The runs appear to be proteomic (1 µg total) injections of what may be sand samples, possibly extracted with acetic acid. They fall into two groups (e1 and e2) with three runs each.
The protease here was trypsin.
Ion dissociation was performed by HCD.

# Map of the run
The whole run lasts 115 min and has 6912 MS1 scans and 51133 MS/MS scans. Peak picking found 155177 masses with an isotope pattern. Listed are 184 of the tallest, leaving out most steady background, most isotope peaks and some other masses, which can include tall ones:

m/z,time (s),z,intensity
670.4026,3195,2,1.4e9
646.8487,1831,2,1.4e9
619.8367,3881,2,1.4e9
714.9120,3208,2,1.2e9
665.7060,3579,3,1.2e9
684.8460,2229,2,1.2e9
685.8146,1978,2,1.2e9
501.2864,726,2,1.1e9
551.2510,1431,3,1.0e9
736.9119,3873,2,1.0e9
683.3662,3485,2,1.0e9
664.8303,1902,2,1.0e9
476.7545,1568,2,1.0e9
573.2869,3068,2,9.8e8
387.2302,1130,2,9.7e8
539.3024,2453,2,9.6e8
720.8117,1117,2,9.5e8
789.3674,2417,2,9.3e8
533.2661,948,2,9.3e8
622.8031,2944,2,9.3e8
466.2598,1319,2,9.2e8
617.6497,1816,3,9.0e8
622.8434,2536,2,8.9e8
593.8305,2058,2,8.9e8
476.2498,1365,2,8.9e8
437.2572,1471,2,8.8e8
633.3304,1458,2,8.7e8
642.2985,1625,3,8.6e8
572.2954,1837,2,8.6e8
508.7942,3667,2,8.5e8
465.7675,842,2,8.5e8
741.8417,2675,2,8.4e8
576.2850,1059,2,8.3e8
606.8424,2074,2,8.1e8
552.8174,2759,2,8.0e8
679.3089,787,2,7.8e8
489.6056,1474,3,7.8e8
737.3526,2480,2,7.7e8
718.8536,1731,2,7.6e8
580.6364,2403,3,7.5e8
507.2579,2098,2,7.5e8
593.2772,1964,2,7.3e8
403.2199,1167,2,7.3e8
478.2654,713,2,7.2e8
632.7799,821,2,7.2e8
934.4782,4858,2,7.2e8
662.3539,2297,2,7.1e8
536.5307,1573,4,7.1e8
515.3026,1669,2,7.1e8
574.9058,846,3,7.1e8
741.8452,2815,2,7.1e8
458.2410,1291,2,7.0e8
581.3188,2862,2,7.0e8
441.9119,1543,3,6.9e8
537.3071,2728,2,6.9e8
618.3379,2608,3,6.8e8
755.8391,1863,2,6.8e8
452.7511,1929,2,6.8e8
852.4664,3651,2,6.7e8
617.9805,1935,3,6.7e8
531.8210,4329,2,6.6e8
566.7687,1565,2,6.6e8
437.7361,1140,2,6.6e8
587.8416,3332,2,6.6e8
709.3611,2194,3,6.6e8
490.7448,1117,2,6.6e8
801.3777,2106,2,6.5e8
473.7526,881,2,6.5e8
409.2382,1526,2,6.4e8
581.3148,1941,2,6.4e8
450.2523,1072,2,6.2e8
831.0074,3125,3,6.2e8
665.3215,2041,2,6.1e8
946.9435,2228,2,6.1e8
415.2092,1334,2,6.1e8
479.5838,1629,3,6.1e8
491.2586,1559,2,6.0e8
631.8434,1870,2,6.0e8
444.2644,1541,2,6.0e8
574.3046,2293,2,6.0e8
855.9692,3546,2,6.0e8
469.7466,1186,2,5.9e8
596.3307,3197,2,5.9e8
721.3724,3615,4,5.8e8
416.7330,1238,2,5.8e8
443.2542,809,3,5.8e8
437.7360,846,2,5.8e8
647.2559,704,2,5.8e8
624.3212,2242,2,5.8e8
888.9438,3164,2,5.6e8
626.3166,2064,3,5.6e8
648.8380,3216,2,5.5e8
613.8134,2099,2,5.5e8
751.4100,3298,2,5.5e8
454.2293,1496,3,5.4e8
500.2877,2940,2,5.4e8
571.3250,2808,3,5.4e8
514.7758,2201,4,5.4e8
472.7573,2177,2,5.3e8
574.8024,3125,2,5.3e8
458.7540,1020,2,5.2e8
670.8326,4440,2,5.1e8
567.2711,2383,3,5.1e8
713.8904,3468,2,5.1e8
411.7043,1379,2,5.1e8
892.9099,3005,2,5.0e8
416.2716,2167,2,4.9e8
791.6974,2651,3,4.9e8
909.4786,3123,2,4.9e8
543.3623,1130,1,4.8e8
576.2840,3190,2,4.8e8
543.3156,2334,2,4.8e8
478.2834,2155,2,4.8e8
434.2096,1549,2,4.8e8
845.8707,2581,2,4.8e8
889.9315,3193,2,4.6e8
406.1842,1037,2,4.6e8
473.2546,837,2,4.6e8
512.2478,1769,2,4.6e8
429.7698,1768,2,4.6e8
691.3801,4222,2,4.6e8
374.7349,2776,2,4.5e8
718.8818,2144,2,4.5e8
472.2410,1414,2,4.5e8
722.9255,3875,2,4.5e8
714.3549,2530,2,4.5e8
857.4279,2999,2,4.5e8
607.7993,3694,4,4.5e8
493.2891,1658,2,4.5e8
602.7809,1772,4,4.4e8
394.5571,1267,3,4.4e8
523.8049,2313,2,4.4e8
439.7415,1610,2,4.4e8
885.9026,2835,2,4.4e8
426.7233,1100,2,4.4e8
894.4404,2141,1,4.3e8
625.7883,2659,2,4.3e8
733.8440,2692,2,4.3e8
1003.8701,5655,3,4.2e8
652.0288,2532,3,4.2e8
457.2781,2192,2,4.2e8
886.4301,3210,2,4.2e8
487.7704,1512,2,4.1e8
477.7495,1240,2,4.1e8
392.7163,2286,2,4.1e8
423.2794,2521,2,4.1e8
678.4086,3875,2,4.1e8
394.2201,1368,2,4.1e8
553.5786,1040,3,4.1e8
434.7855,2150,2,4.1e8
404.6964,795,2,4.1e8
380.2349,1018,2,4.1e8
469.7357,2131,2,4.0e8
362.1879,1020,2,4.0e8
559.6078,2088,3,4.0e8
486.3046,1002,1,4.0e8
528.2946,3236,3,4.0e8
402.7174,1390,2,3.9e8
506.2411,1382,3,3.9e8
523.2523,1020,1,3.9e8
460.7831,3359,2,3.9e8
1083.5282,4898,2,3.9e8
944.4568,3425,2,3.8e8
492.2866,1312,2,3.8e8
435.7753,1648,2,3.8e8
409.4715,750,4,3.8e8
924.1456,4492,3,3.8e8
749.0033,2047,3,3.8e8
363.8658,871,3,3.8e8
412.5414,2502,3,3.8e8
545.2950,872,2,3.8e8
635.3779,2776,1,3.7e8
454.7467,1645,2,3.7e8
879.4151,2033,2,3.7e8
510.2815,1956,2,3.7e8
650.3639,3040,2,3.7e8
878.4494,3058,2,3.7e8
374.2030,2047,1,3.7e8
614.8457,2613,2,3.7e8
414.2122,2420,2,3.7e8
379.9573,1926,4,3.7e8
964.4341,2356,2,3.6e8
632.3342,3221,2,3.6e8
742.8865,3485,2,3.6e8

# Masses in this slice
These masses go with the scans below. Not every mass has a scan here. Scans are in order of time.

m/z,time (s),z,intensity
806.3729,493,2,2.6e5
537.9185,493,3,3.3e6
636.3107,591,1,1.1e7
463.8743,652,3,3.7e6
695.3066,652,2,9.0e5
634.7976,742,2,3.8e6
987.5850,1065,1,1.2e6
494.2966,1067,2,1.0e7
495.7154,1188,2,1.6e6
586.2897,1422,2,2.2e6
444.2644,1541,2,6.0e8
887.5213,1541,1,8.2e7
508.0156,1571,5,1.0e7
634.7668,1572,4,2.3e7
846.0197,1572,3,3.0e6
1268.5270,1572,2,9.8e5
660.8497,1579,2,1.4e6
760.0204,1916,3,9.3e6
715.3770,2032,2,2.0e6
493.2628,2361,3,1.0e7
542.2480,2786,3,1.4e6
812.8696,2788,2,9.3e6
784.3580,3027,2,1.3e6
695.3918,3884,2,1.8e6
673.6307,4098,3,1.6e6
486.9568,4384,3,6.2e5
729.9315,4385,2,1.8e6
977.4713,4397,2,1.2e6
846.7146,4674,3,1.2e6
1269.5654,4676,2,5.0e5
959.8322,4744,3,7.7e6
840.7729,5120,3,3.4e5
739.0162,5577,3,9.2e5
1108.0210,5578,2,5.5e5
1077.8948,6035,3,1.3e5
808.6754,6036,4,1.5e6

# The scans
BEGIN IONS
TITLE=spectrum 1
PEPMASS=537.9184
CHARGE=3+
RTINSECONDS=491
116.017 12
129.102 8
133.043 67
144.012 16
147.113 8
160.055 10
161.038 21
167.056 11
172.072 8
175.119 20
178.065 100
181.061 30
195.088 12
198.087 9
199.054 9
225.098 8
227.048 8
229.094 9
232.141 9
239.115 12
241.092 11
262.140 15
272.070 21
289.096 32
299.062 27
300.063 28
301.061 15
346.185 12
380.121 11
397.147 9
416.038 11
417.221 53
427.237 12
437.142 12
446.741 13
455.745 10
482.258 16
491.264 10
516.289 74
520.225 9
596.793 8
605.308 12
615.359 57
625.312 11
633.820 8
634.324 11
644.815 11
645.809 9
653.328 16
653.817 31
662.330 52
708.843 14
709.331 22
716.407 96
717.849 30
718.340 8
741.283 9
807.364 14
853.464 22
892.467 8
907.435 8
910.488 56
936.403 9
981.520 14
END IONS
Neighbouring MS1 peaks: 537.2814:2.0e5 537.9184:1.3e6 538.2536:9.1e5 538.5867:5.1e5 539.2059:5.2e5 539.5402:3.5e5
Likeliest peptide: C(cam)QGGNNAGHTVVANGR
Estimated probability: 99%
Explained peaks: {"716.407": "y7", "516.289": "y5", "133.043": "a1", "615.359": "y6", "910.488": "y9", "417.221": "y4", "662.330": "y14 2+", "289.096": "b2", "653.817": "y14-NH3 2+", "717.849": "y15-NH3 2+", "853.464": "y8", "272.070": "b2-NH3", "175.119": "y1", "482.258": "y10-H2O 2+", "653.328": "y14-H2O 2+", "981.520": "y10", "446.741": "y9-H2O 2+", "427.237": "y8 2+", "195.088": "internal-GH", "239.115": "internal-HT", "605.308": "y12 2+", "346.185": "y3", "625.312": "y13-NH3 2+", "634.324": "y13 2+ isotope", "455.745": "y9 2+", "491.264": "y10 2+", "229.094": "internal-NN", "232.141": "y2", "892.467": "y9-H2O", "172.072": "internal-GN", "633.820": "y13 2+", "596.793": "y12-NH3 2+"}

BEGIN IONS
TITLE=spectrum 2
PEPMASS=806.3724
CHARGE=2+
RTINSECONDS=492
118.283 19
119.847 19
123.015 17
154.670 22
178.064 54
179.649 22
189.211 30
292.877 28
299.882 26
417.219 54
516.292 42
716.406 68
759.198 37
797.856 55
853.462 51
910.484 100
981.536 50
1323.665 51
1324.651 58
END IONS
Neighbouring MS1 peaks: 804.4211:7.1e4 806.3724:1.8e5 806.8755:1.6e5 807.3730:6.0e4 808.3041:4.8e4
Same neutral mass as scan 1, in a different charge state and at about the same time. Recurring here: that scan's y4, y5, y7, y8, y9 and y10.
Likeliest peptide: C(cam)QGGNNAGHTVVANGR
Estimated probability: 90%
Explained peaks: {"910.484": "y9", "716.406": "y7", "797.856": "parent-NH3 2+", "417.219": "y4", "1323.665": "y14", "853.462": "y8", "981.536": "y10", "516.292": "y5"}

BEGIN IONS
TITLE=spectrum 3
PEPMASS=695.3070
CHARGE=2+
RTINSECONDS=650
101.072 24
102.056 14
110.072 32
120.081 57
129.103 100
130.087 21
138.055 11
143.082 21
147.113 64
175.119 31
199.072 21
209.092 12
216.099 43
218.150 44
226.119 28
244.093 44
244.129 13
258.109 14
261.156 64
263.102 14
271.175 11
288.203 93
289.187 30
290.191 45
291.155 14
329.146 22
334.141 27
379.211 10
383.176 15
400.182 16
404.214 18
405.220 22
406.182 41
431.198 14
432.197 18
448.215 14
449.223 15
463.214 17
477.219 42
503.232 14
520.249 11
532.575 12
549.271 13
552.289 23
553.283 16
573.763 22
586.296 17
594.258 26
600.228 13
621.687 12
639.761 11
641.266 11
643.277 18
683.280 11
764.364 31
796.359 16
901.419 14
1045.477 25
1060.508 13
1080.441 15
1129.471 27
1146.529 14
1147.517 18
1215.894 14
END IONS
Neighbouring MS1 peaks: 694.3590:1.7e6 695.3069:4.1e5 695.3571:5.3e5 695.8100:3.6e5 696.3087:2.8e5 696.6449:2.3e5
Likeliest peptide: NETGSHGLMSDNK
Estimated probability: 99%
Explained peaks: {"129.103": "y1-H2O", "147.113": "y1", "261.156": "y2", "244.093": "b2", "216.099": "a2", "110.072": "Imm-H", "764.364": "y7", "1129.471": "b11", "594.258": "y5", "1045.477": "y10", "573.763": "y11 2+", "130.087": "y1-NH3", "463.214": "y4", "796.359": "b8", "901.419": "y8", "102.056": "Imm-E", "1146.529": "y11", "244.129": "y2-NH3", "683.280": "b7"}

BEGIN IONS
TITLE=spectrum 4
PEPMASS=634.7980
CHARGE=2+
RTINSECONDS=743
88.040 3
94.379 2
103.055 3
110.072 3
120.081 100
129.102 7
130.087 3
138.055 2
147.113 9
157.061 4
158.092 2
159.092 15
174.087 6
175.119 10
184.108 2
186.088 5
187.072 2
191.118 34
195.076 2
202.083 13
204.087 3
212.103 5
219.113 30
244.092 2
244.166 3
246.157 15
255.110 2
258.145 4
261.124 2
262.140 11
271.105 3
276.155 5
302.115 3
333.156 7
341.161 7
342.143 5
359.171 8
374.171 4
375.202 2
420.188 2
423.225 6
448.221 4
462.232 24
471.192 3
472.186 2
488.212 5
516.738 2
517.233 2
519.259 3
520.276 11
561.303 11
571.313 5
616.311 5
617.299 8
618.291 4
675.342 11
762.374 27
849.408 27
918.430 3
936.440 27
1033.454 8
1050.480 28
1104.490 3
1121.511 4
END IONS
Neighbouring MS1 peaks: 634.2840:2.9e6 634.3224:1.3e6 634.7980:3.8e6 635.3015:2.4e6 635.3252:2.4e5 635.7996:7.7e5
Likeliest peptide: FANSSSNVSEAR
Estimated probability: 99%
Explained peaks: {"120.081": "Imm-F", "191.118": "a2", "219.113": "b2", "1050.480": "y10", "849.408": "y8", "762.374": "y7", "936.440": "y9", "462.232": "y4", "246.157": "y2", "202.083": "internal-NS", "675.342": "y6", "561.303": "y5", "175.119": "y1", "1033.454": "y10-NH3", "333.156": "b3", "174.087": "internal-NS-CO", "186.088": "internal-AN", "1121.511": "y11", "918.430": "y9-H2O", "1104.490": "y11-NH3", "420.188": "b4", "375.202": "y3", "158.092": "y1-NH3", "517.233": "y10-NH3 2+", "516.738": "y10-H2O 2+"}

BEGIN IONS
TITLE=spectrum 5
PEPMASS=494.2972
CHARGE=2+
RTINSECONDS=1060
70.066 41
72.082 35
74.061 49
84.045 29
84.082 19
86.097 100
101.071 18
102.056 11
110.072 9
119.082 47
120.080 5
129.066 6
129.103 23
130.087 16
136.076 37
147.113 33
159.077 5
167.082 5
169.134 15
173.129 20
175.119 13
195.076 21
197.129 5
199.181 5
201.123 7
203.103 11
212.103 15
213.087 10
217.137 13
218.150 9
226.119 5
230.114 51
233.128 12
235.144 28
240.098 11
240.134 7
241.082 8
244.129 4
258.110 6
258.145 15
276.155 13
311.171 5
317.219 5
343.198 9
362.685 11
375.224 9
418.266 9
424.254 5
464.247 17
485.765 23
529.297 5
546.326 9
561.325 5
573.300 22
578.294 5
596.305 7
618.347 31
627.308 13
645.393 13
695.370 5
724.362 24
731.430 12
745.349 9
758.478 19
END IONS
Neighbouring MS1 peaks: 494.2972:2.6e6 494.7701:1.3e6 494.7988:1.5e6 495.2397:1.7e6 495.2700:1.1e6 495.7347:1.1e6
Likeliest peptide: TQLVQTVAK
Estimated probability: 99%
Explained peaks: {"86.097": "Imm-L/I", "230.114": "b2", "74.061": "a1", "72.082": "Imm-V", "147.113": "y1", "84.045": "Imm-Q-NH3", "129.103": "y1-H2O", "758.478": "y7", "84.082": "Imm-K-NH3", "101.071": "Imm-Q", "130.087": "y1-NH3", "212.103": "b2-H2O", "645.393": "y6", "213.087": "b2-NH3", "546.326": "y5", "343.198": "b3", "418.266": "y4", "218.150": "y2", "201.123": "y2-NH3", "424.254": "b4-H2O", "317.219": "y3", "529.297": "y5-NH3"}

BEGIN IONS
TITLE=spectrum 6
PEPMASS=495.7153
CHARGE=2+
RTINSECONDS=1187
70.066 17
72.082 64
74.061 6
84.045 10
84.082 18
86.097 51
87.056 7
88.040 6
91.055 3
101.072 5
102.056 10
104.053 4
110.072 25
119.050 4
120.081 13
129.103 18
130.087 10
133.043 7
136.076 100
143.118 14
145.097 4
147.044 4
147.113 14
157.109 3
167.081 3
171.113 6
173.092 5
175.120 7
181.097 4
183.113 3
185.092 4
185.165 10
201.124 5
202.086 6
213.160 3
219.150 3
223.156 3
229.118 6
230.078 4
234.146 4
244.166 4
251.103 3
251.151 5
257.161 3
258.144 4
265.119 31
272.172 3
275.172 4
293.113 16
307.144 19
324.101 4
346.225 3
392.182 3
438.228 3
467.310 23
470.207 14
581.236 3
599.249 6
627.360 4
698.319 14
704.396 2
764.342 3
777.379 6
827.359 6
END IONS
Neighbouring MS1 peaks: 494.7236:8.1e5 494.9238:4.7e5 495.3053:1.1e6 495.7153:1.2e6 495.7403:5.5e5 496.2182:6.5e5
Likeliest peptide: YEVEYC(cam)K
Estimated probability: 99%
Explained peaks: {"136.076": "Imm-Y", "72.082": "Imm-V", "265.119": "a2", "307.144": "y2", "129.103": "y1-H2O", "84.082": "Imm-K-NH3", "293.113": "b2", "147.113": "y1", "698.319": "y5", "470.207": "y3", "130.087": "y1-NH3", "84.045": "Imm-E-H2O", "102.056": "Imm-E", "133.043": "Imm-C(cam)", "599.249": "y4", "229.118": "internal-EV", "827.359": "y6", "201.124": "internal-EV-CO", "324.101": "internal-YC(cam)", "392.182": "b3", "581.236": "y4-H2O"}

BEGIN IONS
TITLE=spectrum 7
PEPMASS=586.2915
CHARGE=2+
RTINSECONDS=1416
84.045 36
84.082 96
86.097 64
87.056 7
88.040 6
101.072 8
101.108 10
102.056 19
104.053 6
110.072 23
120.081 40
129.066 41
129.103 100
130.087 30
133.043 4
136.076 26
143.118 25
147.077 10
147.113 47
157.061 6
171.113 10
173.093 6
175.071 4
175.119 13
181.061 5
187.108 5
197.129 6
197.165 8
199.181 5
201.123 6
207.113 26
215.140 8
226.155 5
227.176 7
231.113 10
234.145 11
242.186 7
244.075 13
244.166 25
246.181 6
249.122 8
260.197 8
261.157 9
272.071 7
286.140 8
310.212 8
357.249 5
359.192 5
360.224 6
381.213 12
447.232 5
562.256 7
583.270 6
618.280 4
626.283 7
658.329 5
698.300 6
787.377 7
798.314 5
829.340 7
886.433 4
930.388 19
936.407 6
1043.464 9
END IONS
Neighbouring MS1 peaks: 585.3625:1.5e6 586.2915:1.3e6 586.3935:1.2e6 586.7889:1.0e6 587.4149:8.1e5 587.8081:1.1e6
Likeliest peptide: KLTMDSDFSK
Estimated probability: 90%
Explained peaks: {"129.103": "y1-H2O", "84.082": "Imm-K-NH3", "86.097": "Imm-L/I", "147.113": "y1", "120.081": "Imm-F", "130.087": "y1-NH3", "930.388": "y8", "381.213": "y3", "234.145": "y2", "101.108": "a1", "1043.464": "y9", "829.340": "y7", "242.186": "b2", "698.300": "y6", "104.053": "Imm-M", "88.040": "Imm-D", "583.270": "y5", "658.329": "b6-H2O"}

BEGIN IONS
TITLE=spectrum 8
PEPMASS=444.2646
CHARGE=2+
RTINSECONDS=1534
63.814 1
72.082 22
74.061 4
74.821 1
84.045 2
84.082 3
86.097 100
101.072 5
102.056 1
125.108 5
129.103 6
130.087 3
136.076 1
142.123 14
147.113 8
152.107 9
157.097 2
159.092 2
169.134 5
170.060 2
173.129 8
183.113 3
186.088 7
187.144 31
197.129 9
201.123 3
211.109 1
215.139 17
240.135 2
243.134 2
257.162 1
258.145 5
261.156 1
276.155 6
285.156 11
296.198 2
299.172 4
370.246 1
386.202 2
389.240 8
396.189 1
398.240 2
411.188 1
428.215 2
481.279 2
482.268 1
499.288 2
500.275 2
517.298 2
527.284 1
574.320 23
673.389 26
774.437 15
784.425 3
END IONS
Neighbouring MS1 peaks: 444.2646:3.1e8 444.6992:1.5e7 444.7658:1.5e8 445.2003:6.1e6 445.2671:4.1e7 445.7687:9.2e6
Likeliest peptide: LTVGQLEK
Estimated probability: 99%
Explained peaks: {"86.097": "Imm-L/I", "187.144": "a2", "673.389": "y6", "574.320": "y5", "72.082": "Imm-V", "215.139": "b2", "774.437": "y7", "285.156": "internal-VGQ", "197.129": "b2-H2O", "389.240": "y3", "173.129": "internal-TV-CO", "147.113": "y1", "186.088": "internal-GQ", "276.155": "y2", "129.103": "y1-H2O", "101.072": "Imm-Q", "258.145": "y2-H2O", "299.172": "internal-GQL", "74.061": "Imm-T", "183.113": "internal-TV-H2O", "201.123": "internal-TV", "84.082": "Imm-K-NH3", "130.087": "y1-NH3", "243.134": "internal-LE", "499.288": "b5", "296.198": "b3-H2O", "517.298": "y4", "398.240": "internal-VGQL", "500.275": "y4-NH3", "84.045": "Imm-E-H2O", "428.215": "internal-GQLE", "386.202": "internal-TVGQ", "157.097": "internal-VG", "481.279": "b5-H2O", "102.056": "Imm-E"}

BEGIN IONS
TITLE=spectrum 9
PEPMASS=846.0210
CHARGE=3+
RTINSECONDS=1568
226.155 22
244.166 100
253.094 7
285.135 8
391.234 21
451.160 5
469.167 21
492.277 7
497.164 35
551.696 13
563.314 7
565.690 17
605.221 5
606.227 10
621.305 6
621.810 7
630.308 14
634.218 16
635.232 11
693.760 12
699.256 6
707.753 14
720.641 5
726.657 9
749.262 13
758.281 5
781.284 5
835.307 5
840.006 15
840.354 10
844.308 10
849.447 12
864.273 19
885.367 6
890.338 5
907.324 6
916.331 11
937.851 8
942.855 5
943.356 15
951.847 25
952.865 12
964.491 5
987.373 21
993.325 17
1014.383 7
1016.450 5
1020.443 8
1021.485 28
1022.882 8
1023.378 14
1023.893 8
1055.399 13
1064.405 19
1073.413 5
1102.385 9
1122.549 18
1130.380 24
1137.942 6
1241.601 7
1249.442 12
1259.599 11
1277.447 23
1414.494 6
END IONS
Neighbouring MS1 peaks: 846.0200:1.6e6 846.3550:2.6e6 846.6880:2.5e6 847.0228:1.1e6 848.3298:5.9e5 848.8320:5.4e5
Likeliest peptide: (ac)-SDDHHDDEHFHTGDSGAAATFPK
Estimated probability: 99%
Explained peaks: {"244.166": "y2", "497.164": "b4", "1021.485": "y11", "951.847": "b17 2+", "1130.380": "b9", "1277.447": "b10", "226.155": "y2-H2O", "987.373": "b18 2+", "391.234": "y3", "469.167": "a4", "864.273": "b7", "1064.405": "b20-H2O 2+", "1122.549": "y12", "565.690": "b9 2+", "993.325": "b8", "634.218": "b5", "840.006": "parent-H2O 3+", "707.753": "b11 2+", "1023.378": "b19 2+ isotope", "630.308": "y13 2+", "749.262": "b6", "849.447": "y9", "916.331": "b16 2+", "1259.599": "y13", "844.308": "b14 2+", "606.227": "a5", "840.354": "parent-NH3 3+", "1102.385": "a9", "1020.443": "y19 2+", "285.135": "internal-HF", "1022.882": "b19 2+", "253.094": "internal-DH", "563.314": "y5", "1241.601": "y13-H2O", "621.810": "y13-H2O 2+ isotope", "492.277": "y4", "1137.942": "b21-H2O 2+", "1414.494": "b11", "907.324": "b16-H2O 2+", "621.305": "y13-H2O 2+", "942.855": "b17-H2O 2+", "1073.413": "b20 2+", "835.307": "b14-H2O 2+", "964.491": "y10", "758.281": "b12 2+"}

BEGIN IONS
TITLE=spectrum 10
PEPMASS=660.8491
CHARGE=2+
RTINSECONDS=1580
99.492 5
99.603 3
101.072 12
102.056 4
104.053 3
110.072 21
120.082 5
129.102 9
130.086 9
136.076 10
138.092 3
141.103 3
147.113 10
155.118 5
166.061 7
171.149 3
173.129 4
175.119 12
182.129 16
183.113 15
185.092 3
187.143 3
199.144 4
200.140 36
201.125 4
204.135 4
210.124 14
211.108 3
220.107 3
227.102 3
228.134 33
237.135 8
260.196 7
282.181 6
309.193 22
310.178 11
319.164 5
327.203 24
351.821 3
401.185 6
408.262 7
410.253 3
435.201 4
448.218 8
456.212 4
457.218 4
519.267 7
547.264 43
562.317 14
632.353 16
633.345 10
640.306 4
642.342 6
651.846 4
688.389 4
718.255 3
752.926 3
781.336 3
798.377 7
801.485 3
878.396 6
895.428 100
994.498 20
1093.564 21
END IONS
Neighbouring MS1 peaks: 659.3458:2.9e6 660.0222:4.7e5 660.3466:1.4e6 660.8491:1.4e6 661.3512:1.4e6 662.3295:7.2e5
Likeliest peptide: QVVVPGTSTYNR
Estimated probability: 99%
Explained peaks: {"895.428": "y8", "200.140": "a2", "228.134": "b2", "327.203": "b3", "309.193": "b3-H2O", "1093.564": "y10", "994.498": "y9", "210.124": "b2-H2O", "101.072": "a1", "175.119": "y1", "310.178": "b3-NH3", "136.076": "Imm-Y", "448.218": "y8 2+", "408.262": "b4-H2O", "798.377": "y7", "878.396": "y8-NH3", "199.144": "internal-VV", "640.306": "y5", "435.201": "y3-NH3", "651.846": "parent-H2O 2+", "171.149": "internal-VV-CO", "211.108": "b2-NH3"}

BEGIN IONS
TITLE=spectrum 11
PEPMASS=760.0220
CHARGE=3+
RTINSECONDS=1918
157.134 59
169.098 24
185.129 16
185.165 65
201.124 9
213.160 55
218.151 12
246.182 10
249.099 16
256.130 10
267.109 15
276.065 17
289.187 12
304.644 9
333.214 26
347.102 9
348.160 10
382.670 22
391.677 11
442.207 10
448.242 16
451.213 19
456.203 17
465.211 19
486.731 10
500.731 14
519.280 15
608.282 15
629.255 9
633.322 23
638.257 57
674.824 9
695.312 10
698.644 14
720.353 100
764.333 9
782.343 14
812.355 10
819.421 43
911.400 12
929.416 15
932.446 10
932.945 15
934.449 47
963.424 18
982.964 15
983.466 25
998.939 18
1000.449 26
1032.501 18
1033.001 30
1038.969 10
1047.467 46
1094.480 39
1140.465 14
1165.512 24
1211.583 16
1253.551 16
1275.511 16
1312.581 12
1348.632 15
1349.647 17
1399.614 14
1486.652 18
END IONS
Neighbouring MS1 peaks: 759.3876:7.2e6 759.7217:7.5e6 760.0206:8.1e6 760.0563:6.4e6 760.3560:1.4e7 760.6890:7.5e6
Likeliest peptide: ALPASQSHSSFAC(cam)DVSNADSVK
Estimated probability: 99%
Explained peaks: {"720.353": "y7", "157.134": "a2", "934.449": "y9", "1047.467": "y20 2+", "819.421": "y8", "1094.480": "y10", "333.214": "y3", "1165.512": "y11", "169.098": "internal-PA", "633.322": "y6", "963.424": "y18 2+", "1486.652": "y14", "998.939": "y19 2+", "276.065": "internal-C(cam)D", "185.129": "b2", "448.242": "y4", "608.282": "internal-PASQSH", "519.280": "y5", "1399.614": "y13", "698.644": "y20 3+", "911.400": "y17-NH3 2+", "1312.581": "y12", "812.355": "y15 2+", "246.182": "y2", "256.130": "internal-PAS", "347.102": "internal-AC(cam)D"}

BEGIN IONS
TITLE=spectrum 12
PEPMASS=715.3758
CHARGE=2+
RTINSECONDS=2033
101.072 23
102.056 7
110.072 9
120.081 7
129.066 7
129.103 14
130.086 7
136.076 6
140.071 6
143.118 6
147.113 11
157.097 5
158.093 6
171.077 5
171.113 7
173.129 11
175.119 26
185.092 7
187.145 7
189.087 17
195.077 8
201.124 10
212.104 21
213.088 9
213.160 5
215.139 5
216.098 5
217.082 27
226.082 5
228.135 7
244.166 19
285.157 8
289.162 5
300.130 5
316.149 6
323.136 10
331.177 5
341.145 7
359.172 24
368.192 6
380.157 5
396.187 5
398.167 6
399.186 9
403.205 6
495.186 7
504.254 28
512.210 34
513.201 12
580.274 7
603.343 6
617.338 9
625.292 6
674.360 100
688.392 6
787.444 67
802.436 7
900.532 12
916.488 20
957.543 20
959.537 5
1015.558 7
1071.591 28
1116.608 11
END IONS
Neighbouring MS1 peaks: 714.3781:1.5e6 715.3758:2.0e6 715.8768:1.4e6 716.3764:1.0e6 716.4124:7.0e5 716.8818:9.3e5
Likeliest peptide: ETQNGLIGITNGGR
Estimated probability: 99%
Explained peaks: {"674.360": "y7", "787.444": "y8", "512.210": "b5-H2O", "1071.591": "y11", "504.254": "y5", "175.119": "y1", "101.072": "Imm-Q", "957.543": "y10", "900.532": "y9", "213.088": "b2-H2O", "617.338": "y6", "285.157": "internal-NGL", "171.113": "internal-GL", "341.145": "b3-H2O", "187.145": "internal-IT-CO", "102.056": "a1", "403.205": "y4", "625.292": "b6-H2O", "143.118": "internal-GL-CO", "158.093": "y1-NH3", "289.162": "y3", "300.130": "internal-QNG", "215.139": "internal-IT", "216.098": "internal-TN"}

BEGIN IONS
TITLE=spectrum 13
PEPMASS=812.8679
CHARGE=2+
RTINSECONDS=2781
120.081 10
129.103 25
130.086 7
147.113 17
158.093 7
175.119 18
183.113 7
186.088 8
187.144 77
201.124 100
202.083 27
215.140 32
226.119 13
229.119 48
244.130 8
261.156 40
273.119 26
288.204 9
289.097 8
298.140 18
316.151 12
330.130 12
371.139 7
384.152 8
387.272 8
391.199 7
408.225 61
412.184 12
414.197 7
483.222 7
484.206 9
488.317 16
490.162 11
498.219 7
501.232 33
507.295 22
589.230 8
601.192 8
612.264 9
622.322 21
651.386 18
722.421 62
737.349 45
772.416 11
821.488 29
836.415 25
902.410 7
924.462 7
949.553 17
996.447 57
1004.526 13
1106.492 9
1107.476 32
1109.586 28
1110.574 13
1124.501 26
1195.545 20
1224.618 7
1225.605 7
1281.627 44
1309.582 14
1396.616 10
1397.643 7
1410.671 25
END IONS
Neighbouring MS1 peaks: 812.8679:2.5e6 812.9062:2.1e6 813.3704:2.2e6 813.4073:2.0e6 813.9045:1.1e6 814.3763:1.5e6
Likeliest peptide: DLSNAQC(cam)VDDVFNK
Estimated probability: 99%
Explained peaks: {"201.124": "a2", "408.225": "y3", "996.447": "y8", "229.119": "b2", "737.349": "y6", "261.156": "y2", "501.232": "b5", "1107.476": "y9-NH3", "202.083": "internal-SN", "273.119": "internal-SNA", "1124.501": "y9", "129.103": "y1-H2O", "836.415": "y7", "507.295": "y4", "622.322": "y5", "1195.545": "y10", "298.140": "b3-H2O", "147.113": "y1", "1309.582": "y11", "412.184": "b4-H2O", "330.130": "internal-VDD", "316.151": "b3", "490.162": "internal-C(cam)VDD", "1396.616": "y12", "120.081": "Imm-F", "612.264": "b6-NH3", "484.206": "b5-NH3", "1106.492": "y9-H2O", "289.097": "internal-QC(cam)", "244.130": "y2-NH3", "186.088": "internal-NA", "130.086": "y1-NH3", "483.222": "b5-H2O", "391.199": "y3-NH3", "158.093": "internal-NA-CO"}

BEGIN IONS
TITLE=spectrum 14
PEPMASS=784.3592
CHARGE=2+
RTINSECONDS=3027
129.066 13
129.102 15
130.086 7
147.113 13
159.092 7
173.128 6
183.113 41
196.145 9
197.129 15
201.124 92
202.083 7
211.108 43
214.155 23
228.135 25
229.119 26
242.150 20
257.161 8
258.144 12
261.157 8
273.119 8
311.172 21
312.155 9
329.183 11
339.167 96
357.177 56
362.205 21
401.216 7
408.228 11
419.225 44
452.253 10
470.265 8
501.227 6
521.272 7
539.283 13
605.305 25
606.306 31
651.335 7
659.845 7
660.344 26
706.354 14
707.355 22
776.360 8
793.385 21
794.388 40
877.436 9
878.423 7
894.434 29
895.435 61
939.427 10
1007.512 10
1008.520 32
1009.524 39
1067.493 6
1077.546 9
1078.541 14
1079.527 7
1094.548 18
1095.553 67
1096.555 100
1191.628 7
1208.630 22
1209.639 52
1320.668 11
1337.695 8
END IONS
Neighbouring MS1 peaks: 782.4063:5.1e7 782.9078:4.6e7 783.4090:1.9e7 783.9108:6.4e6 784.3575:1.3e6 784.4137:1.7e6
Relative to scan 13, the neutral mass is about 57.02 Da lighter. Shared peaks include that scan's b2, b5, y1, y2 and y3. Moved by the same mass: that scan's y8 to 939.427, y9 to 1067.493.
Likeliest peptide: DLSNAQCVDDVFNK
Estimated probability: 75%
Explained peaks: {"201.124": "a2", "211.108": "b2-H2O", "229.119": "b2", "129.102": "y1-H2O", "147.113": "y1", "408.228": "y3", "939.427": "y8", "261.157": "y2", "130.086": "y1-NH3", "1067.493": "y9", "501.227": "b5"}

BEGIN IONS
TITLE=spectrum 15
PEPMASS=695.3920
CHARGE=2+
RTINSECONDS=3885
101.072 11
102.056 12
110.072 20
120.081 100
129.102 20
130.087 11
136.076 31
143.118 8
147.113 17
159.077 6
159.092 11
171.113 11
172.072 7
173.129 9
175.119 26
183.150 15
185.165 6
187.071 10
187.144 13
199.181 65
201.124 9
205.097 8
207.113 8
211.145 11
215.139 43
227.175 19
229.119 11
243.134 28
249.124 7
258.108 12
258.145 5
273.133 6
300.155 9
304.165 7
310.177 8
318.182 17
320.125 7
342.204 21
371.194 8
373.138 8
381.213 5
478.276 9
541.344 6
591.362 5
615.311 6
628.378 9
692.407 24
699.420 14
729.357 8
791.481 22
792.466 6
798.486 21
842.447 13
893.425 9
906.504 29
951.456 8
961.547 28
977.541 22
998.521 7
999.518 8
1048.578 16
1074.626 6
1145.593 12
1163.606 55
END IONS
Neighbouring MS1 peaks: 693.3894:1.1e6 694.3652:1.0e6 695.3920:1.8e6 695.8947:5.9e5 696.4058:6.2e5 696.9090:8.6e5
Likeliest peptide: LIDAADVTIFGVR
Estimated probability: 99%
Explained peaks: {"120.081": "Imm-F", "199.181": "a2", "1163.606": "y11", "215.139": "internal-TI", "906.504": "y8", "175.119": "y1", "692.407": "y6", "791.481": "y7", "977.541": "y9", "342.204": "b3", "227.175": "b2", "318.182": "internal-IFG", "1048.578": "y10", "187.144": "internal-TI-CO", "258.108": "internal-DAA", "1145.593": "y11-H2O", "229.119": "internal-ID", "187.071": "internal-DA", "300.155": "internal-IDA", "173.129": "internal-VT-CO", "478.276": "y4", "201.124": "internal-VT", "205.097": "internal-FG", "371.194": "internal-IDAA", "373.138": "internal-DAAD", "304.165": "internal-FGV", "159.077": "internal-DA-CO", "591.362": "y5"}

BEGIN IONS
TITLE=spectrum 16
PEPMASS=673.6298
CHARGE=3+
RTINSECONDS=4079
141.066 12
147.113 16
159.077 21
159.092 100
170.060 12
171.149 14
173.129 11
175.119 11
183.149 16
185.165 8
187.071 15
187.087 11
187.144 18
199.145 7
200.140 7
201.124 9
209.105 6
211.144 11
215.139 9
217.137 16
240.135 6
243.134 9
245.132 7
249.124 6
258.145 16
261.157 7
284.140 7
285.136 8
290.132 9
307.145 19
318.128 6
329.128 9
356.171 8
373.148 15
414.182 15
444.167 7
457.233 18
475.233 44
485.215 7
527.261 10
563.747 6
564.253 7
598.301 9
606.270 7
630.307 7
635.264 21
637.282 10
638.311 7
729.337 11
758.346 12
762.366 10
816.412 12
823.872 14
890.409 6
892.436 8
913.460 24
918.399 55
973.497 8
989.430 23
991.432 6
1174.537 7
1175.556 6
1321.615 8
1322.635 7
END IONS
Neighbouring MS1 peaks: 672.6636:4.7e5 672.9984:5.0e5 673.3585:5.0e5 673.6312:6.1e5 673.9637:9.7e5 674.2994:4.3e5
Likeliest peptide: GEWMIEFHAPWC(cam)PAC(cam)K
Estimated probability: 99%
Explained peaks: {"159.092": "Imm-W", "918.399": "y7", "475.233": "y4", "989.430": "y8", "635.264": "y5", "159.077": "a2", "307.145": "y2", "217.137": "internal-MI-CO", "147.113": "y1", "373.148": "b3", "187.071": "b2", "823.872": "y13 2+", "758.346": "y12 2+", "637.282": "y10 2+", "527.261": "internal-IEFH", "290.132": "internal-WM-CO", "243.134": "internal-IE", "329.128": "internal-C(cam)PA", "285.136": "internal-FH", "356.171": "internal-FHA", "485.215": "internal-EFHA", "245.132": "internal-MI", "444.167": "internal-PWC(cam)", "564.253": "y9 2+ isotope", "284.140": "internal-PW", "209.105": "internal-HA", "318.128": "internal-WM", "563.747": "y9 2+"}
Probably co-isolated: TIGTGVFTDVLPPLTNDEK (3+, m/z 673.02): b2 215.139, y5 606.270, y7 816.412, b9 892.436, y8 913.460

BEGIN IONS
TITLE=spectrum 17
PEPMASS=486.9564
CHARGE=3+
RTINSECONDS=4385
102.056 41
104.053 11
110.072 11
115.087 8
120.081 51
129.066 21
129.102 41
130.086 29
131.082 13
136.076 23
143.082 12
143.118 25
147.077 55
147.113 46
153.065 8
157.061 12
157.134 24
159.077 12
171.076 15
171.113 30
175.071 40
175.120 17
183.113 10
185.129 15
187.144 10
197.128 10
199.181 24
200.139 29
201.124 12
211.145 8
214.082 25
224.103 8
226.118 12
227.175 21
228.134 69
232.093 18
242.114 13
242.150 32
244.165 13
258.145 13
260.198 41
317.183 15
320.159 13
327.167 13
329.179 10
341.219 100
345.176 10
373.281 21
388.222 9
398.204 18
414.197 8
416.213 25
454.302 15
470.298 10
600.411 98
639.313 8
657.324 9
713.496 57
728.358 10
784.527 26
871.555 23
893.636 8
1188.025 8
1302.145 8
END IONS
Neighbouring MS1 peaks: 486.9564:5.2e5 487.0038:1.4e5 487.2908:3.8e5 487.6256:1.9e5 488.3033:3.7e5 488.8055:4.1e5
Likeliest peptide: SSGLAATSAIINLLK
Estimated probability: 99%
Explained peaks: {"341.219": "internal-IIN", "600.411": "y5", "228.134": "internal-IN", "713.496": "y6", "147.077": "a2", "147.113": "y1", "260.198": "y2", "129.102": "y1-H2O", "175.071": "b2", "242.150": "internal-GLA", "171.113": "internal-GL", "130.086": "y1-NH3", "200.139": "internal-IN-CO", "784.527": "y7", "214.082": "b3-H2O", "143.118": "internal-GL-CO", "416.213": "b5", "199.181": "internal-II-CO", "157.134": "internal-LA-CO", "871.555": "y8", "373.281": "y3", "227.175": "internal-II", "398.204": "b5-H2O", "232.093": "b3", "454.302": "internal-IINL", "185.129": "internal-LA", "317.183": "a4", "327.167": "b4-H2O", "131.082": "internal-SA-CO", "258.145": "internal-SGL", "244.165": "y4 2+", "157.061": "b2-H2O", "159.077": "internal-SA", "143.082": "internal-AA", "187.144": "y3 2+", "329.179": "internal-SGLA", "470.298": "y4-NH3", "728.358": "b9-H2O", "345.176": "b4", "388.222": "a5", "657.324": "b8-H2O", "115.087": "internal-AA-CO"}

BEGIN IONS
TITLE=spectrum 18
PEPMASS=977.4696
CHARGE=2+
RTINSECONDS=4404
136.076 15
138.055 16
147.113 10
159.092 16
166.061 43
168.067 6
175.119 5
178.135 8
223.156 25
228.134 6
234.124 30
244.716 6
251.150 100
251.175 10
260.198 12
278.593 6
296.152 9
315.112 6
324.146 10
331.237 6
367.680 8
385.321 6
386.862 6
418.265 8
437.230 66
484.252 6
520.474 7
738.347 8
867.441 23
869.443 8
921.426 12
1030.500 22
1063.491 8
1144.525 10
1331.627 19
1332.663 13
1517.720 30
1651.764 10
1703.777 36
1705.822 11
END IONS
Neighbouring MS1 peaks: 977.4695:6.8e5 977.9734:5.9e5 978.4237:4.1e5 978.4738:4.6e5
Likeliest peptide: IHWWDSVYGFNMSAIK
Estimated probability: 99%
Explained peaks: {"251.150": "b2", "437.230": "b3", "1703.777": "y14", "1517.720": "y13", "223.156": "a2", "867.441": "y8", "1030.500": "y9", "1331.627": "y12", "159.092": "Imm-W", "136.076": "Imm-Y", "260.198": "y2", "1144.525": "b9", "147.113": "y1", "324.146": "internal-HW", "296.152": "internal-HW-CO", "418.265": "y4", "738.347": "b5", "331.237": "y3"}

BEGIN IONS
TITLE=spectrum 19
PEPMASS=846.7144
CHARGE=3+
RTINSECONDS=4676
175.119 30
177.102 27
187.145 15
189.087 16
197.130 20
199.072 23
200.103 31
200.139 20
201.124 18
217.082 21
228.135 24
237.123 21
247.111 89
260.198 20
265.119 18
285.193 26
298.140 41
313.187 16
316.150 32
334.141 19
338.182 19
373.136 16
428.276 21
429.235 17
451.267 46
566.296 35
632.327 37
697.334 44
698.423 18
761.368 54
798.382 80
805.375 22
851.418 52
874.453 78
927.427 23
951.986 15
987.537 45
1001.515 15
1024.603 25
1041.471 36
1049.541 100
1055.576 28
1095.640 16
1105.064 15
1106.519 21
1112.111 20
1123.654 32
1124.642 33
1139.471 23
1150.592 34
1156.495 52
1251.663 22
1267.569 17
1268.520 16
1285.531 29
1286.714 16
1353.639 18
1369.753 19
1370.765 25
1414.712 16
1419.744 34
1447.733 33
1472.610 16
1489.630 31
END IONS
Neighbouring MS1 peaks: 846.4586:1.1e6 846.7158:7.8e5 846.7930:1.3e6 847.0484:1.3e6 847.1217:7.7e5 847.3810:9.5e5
Likeliest peptide: LTQEAFDIMGFEDNETMDLYR
Estimated probability: 99%
Explained peaks: {"798.382": "y6", "1156.495": "y9", "451.267": "y3", "697.334": "y5", "1041.471": "y8", "566.296": "y4", "1489.630": "y12", "175.119": "y1", "1285.531": "y10", "1139.471": "y9-NH3", "927.427": "y7", "805.375": "b7", "1106.519": "b10", "197.130": "b2-H2O", "338.182": "y2", "334.141": "internal-AFD", "1268.520": "y10-NH3", "1472.610": "y12-NH3", "187.145": "a2"}
Probably co-isolated: DTVLIRPQTVYTYILENEELK (3+, m/z 846.46): b2 217.082, y2 260.198, b3 316.150, b4 429.235, y5 632.327, b6 698.423, y6 761.368, y7 874.453, y8 987.537, b10 1123.654, b11 1286.714, y11 1414.712

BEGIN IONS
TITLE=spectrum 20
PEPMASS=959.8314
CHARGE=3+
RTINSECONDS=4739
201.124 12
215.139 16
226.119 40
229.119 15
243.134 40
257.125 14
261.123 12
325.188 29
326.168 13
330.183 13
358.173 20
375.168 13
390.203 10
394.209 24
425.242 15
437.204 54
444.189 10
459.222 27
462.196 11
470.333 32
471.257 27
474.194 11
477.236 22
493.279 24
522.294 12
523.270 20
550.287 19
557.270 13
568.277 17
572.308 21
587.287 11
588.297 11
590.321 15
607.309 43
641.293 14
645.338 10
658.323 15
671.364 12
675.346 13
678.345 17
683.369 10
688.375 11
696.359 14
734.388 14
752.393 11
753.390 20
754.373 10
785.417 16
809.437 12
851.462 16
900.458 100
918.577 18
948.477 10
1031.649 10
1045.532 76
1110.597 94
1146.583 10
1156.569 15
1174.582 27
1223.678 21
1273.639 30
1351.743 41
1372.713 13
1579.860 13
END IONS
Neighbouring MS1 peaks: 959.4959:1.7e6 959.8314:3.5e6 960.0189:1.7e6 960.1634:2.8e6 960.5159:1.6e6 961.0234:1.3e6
Likeliest peptide: NPDFLAGPTEQQTC(cam)QSAIFTSLPILK as its M+1 isotope
Estimated probability: 55%
Explained peaks: {"470.333": "y4", "918.577": "y8", "658.323": "b6", "641.293": "b6-NH3", "1372.713": "y25-H2O 2+", "474.194": "b4", "587.287": "b5", "1031.649": "y9"}

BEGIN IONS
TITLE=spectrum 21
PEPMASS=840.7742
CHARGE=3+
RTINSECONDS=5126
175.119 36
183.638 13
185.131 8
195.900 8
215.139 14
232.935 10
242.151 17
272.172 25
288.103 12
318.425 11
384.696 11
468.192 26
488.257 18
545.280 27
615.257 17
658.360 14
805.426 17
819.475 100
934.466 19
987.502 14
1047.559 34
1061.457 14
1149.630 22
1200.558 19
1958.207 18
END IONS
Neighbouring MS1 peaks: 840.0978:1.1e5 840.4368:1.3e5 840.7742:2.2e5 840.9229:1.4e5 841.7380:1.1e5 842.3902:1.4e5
Likeliest peptide: LAGILMDNWADAVTTQPSSFLIR as its M+1 isotope
Estimated probability: 90%
Explained peaks: {"819.475": "y7", "175.119": "y1", "1149.630": "y10", "242.151": "b3", "185.131": "b2"}

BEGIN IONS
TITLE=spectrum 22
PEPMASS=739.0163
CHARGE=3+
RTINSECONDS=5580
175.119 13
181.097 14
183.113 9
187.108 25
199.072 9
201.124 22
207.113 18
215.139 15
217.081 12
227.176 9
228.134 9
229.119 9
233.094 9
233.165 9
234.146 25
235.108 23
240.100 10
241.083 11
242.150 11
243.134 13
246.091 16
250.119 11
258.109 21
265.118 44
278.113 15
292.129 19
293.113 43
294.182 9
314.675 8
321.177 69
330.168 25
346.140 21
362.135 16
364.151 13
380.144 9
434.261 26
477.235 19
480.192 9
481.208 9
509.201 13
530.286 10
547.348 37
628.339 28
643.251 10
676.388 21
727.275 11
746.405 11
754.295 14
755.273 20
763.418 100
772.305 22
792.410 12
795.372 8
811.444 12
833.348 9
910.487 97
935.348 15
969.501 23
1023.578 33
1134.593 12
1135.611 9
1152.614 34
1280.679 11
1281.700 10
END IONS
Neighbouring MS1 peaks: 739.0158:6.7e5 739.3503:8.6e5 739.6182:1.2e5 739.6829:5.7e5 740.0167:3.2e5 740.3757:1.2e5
Likeliest peptide: YESFMNYQELFSELLSSK
Estimated probability: 99%
Explained peaks: {"763.418": "y7", "910.487": "y8", "321.177": "y3", "265.118": "a2", "293.113": "b2", "547.348": "y5", "1152.614": "y10", "1023.578": "y9", "434.261": "y4", "234.146": "y2", "330.168": "internal-SEL", "235.108": "internal-SF", "201.124": "internal-LS", "772.305": "b6", "346.140": "internal-ESF-H2O", "676.388": "y6", "258.109": "internal-QE", "755.273": "b6-NH3", "292.129": "internal-YQ", "477.235": "internal-ELFS", "207.113": "internal-SF-CO", "246.091": "internal-MN", "362.135": "b3-H2O", "215.139": "internal-EL-CO", "278.113": "internal-NY", "935.348": "b7", "754.295": "b6-H2O", "243.134": "internal-EL", "364.151": "internal-ESF", "509.201": "b4-H2O", "217.081": "internal-ES", "1134.593": "y10-H2O", "746.405": "y7-NH3", "250.119": "internal-NY-CO", "1280.679": "y11", "240.100": "internal-QE-H2O", "199.072": "internal-ES-H2O", "380.144": "b3", "480.192": "internal-SFMN", "183.113": "internal-LS-H2O", "227.176": "internal-LL"}

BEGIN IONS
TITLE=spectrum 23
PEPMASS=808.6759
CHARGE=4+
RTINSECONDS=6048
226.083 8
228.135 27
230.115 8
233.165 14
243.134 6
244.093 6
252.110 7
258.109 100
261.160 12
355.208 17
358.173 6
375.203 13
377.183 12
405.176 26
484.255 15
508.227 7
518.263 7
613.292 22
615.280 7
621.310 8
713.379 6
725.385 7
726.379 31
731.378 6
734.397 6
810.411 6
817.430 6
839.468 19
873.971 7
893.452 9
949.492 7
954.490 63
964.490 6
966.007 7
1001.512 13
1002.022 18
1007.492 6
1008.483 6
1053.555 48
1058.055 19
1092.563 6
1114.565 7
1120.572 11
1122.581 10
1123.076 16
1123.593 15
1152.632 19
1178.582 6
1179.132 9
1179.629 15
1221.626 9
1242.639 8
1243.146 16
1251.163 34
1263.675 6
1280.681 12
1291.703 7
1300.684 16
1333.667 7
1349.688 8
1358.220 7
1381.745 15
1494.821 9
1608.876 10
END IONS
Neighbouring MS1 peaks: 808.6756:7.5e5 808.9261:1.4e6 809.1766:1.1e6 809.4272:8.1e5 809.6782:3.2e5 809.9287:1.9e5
Likeliest peptide: DAAFLNVGSLELAANHNITQVVDILEEHAK
Estimated probability: 99%
Explained peaks: {"258.109": "b3", "954.490": "y8", "1053.555": "y9", "1251.163": "y23 2+", "726.379": "y6", "228.135": "internal-LN", "405.176": "b4", "613.292": "y5", "1152.632": "y10", "1058.055": "y19 2+", "839.468": "y7", "1002.022": "y18 2+ isotope", "355.208": "y3", "1300.684": "y24 2+", "1123.076": "y20 2+ isotope", "1243.146": "y23-NH3 2+ isotope", "1381.745": "y12", "1179.629": "y21 2+ isotope", "484.255": "y4", "233.165": "internal-FL-CO", "375.203": "internal-FLN", "1001.512": "y18 2+", "1280.681": "y11", "377.183": "a4", "261.160": "internal-FL", "1122.581": "y20 2+", "1608.876": "y14", "1179.132": "y21 2+", "1494.821": "y13", "1242.639": "y23-NH3 2+", "230.115": "a3", "966.007": "y17 2+", "252.110": "internal-NH", "615.280": "b6-NH3", "1291.703": "y24-H2O 2+", "518.263": "b5", "731.378": "b7", "243.134": "internal-LE", "1263.675": "y11-NH3", "358.173": "internal-NVGS"}

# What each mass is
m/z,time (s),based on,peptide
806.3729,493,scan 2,C(cam)QGGNNAGHTVVANGR
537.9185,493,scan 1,C(cam)QGGNNAGHTVVANGR
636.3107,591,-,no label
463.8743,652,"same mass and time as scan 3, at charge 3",NETGSHGLMSDNK
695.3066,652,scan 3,NETGSHGLMSDNK
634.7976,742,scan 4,FANSSSNVSEAR
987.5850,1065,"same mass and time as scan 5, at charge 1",TQLVQTVAK
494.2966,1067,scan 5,TQLVQTVAK
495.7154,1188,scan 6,YEVEYC(cam)K
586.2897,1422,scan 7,KLTMDSDFSK
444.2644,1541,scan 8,LTVGQLEK
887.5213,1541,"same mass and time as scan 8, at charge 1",LTVGQLEK
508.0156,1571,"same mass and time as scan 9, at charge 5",(ac)-SDDHHDDEHFHTGDSGAAATFPK
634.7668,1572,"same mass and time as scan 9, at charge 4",(ac)-SDDHHDDEHFHTGDSGAAATFPK
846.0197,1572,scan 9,(ac)-SDDHHDDEHFHTGDSGAAATFPK
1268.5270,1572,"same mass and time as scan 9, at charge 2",(ac)-SDDHHDDEHFHTGDSGAAATFPK
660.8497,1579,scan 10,QVVVPGTSTYNR
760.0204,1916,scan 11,ALPASQSHSSFAC(cam)DVSNADSVK
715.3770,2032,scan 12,ETQNGLIGITNGGR
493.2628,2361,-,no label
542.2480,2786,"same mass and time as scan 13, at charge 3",DLSNAQC(cam)VDDVFNK
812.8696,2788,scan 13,DLSNAQC(cam)VDDVFNK
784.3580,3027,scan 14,DLSNAQCVDDVFNK (uncertain)
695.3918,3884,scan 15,LIDAADVTIFGVR
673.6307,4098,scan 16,GEWMIEFHAPWC(cam)PAC(cam)K
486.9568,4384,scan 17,SSGLAATSAIINLLK
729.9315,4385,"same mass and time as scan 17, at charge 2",SSGLAATSAIINLLK
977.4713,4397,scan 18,IHWWDSVYGFNMSAIK
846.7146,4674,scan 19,LTQEAFDIMGFEDNETMDLYR
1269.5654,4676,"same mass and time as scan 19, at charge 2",LTQEAFDIMGFEDNETMDLYR
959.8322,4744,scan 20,NPDFLAGPTEQQTC(cam)QSAIFTSLPILK as its M+1 isotope (uncertain)
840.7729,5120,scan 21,LAGILMDNWADAVTTQPSSFLIR as its M+1 isotope
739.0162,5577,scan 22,YESFMNYQELFSELLSSK
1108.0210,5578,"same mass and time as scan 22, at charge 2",YESFMNYQELFSELLSSK
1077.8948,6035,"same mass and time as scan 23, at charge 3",DAAFLNVGSLELAANHNITQVVDILEEHAK
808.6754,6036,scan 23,DAAFLNVGSLELAANHNITQVVDILEEHAK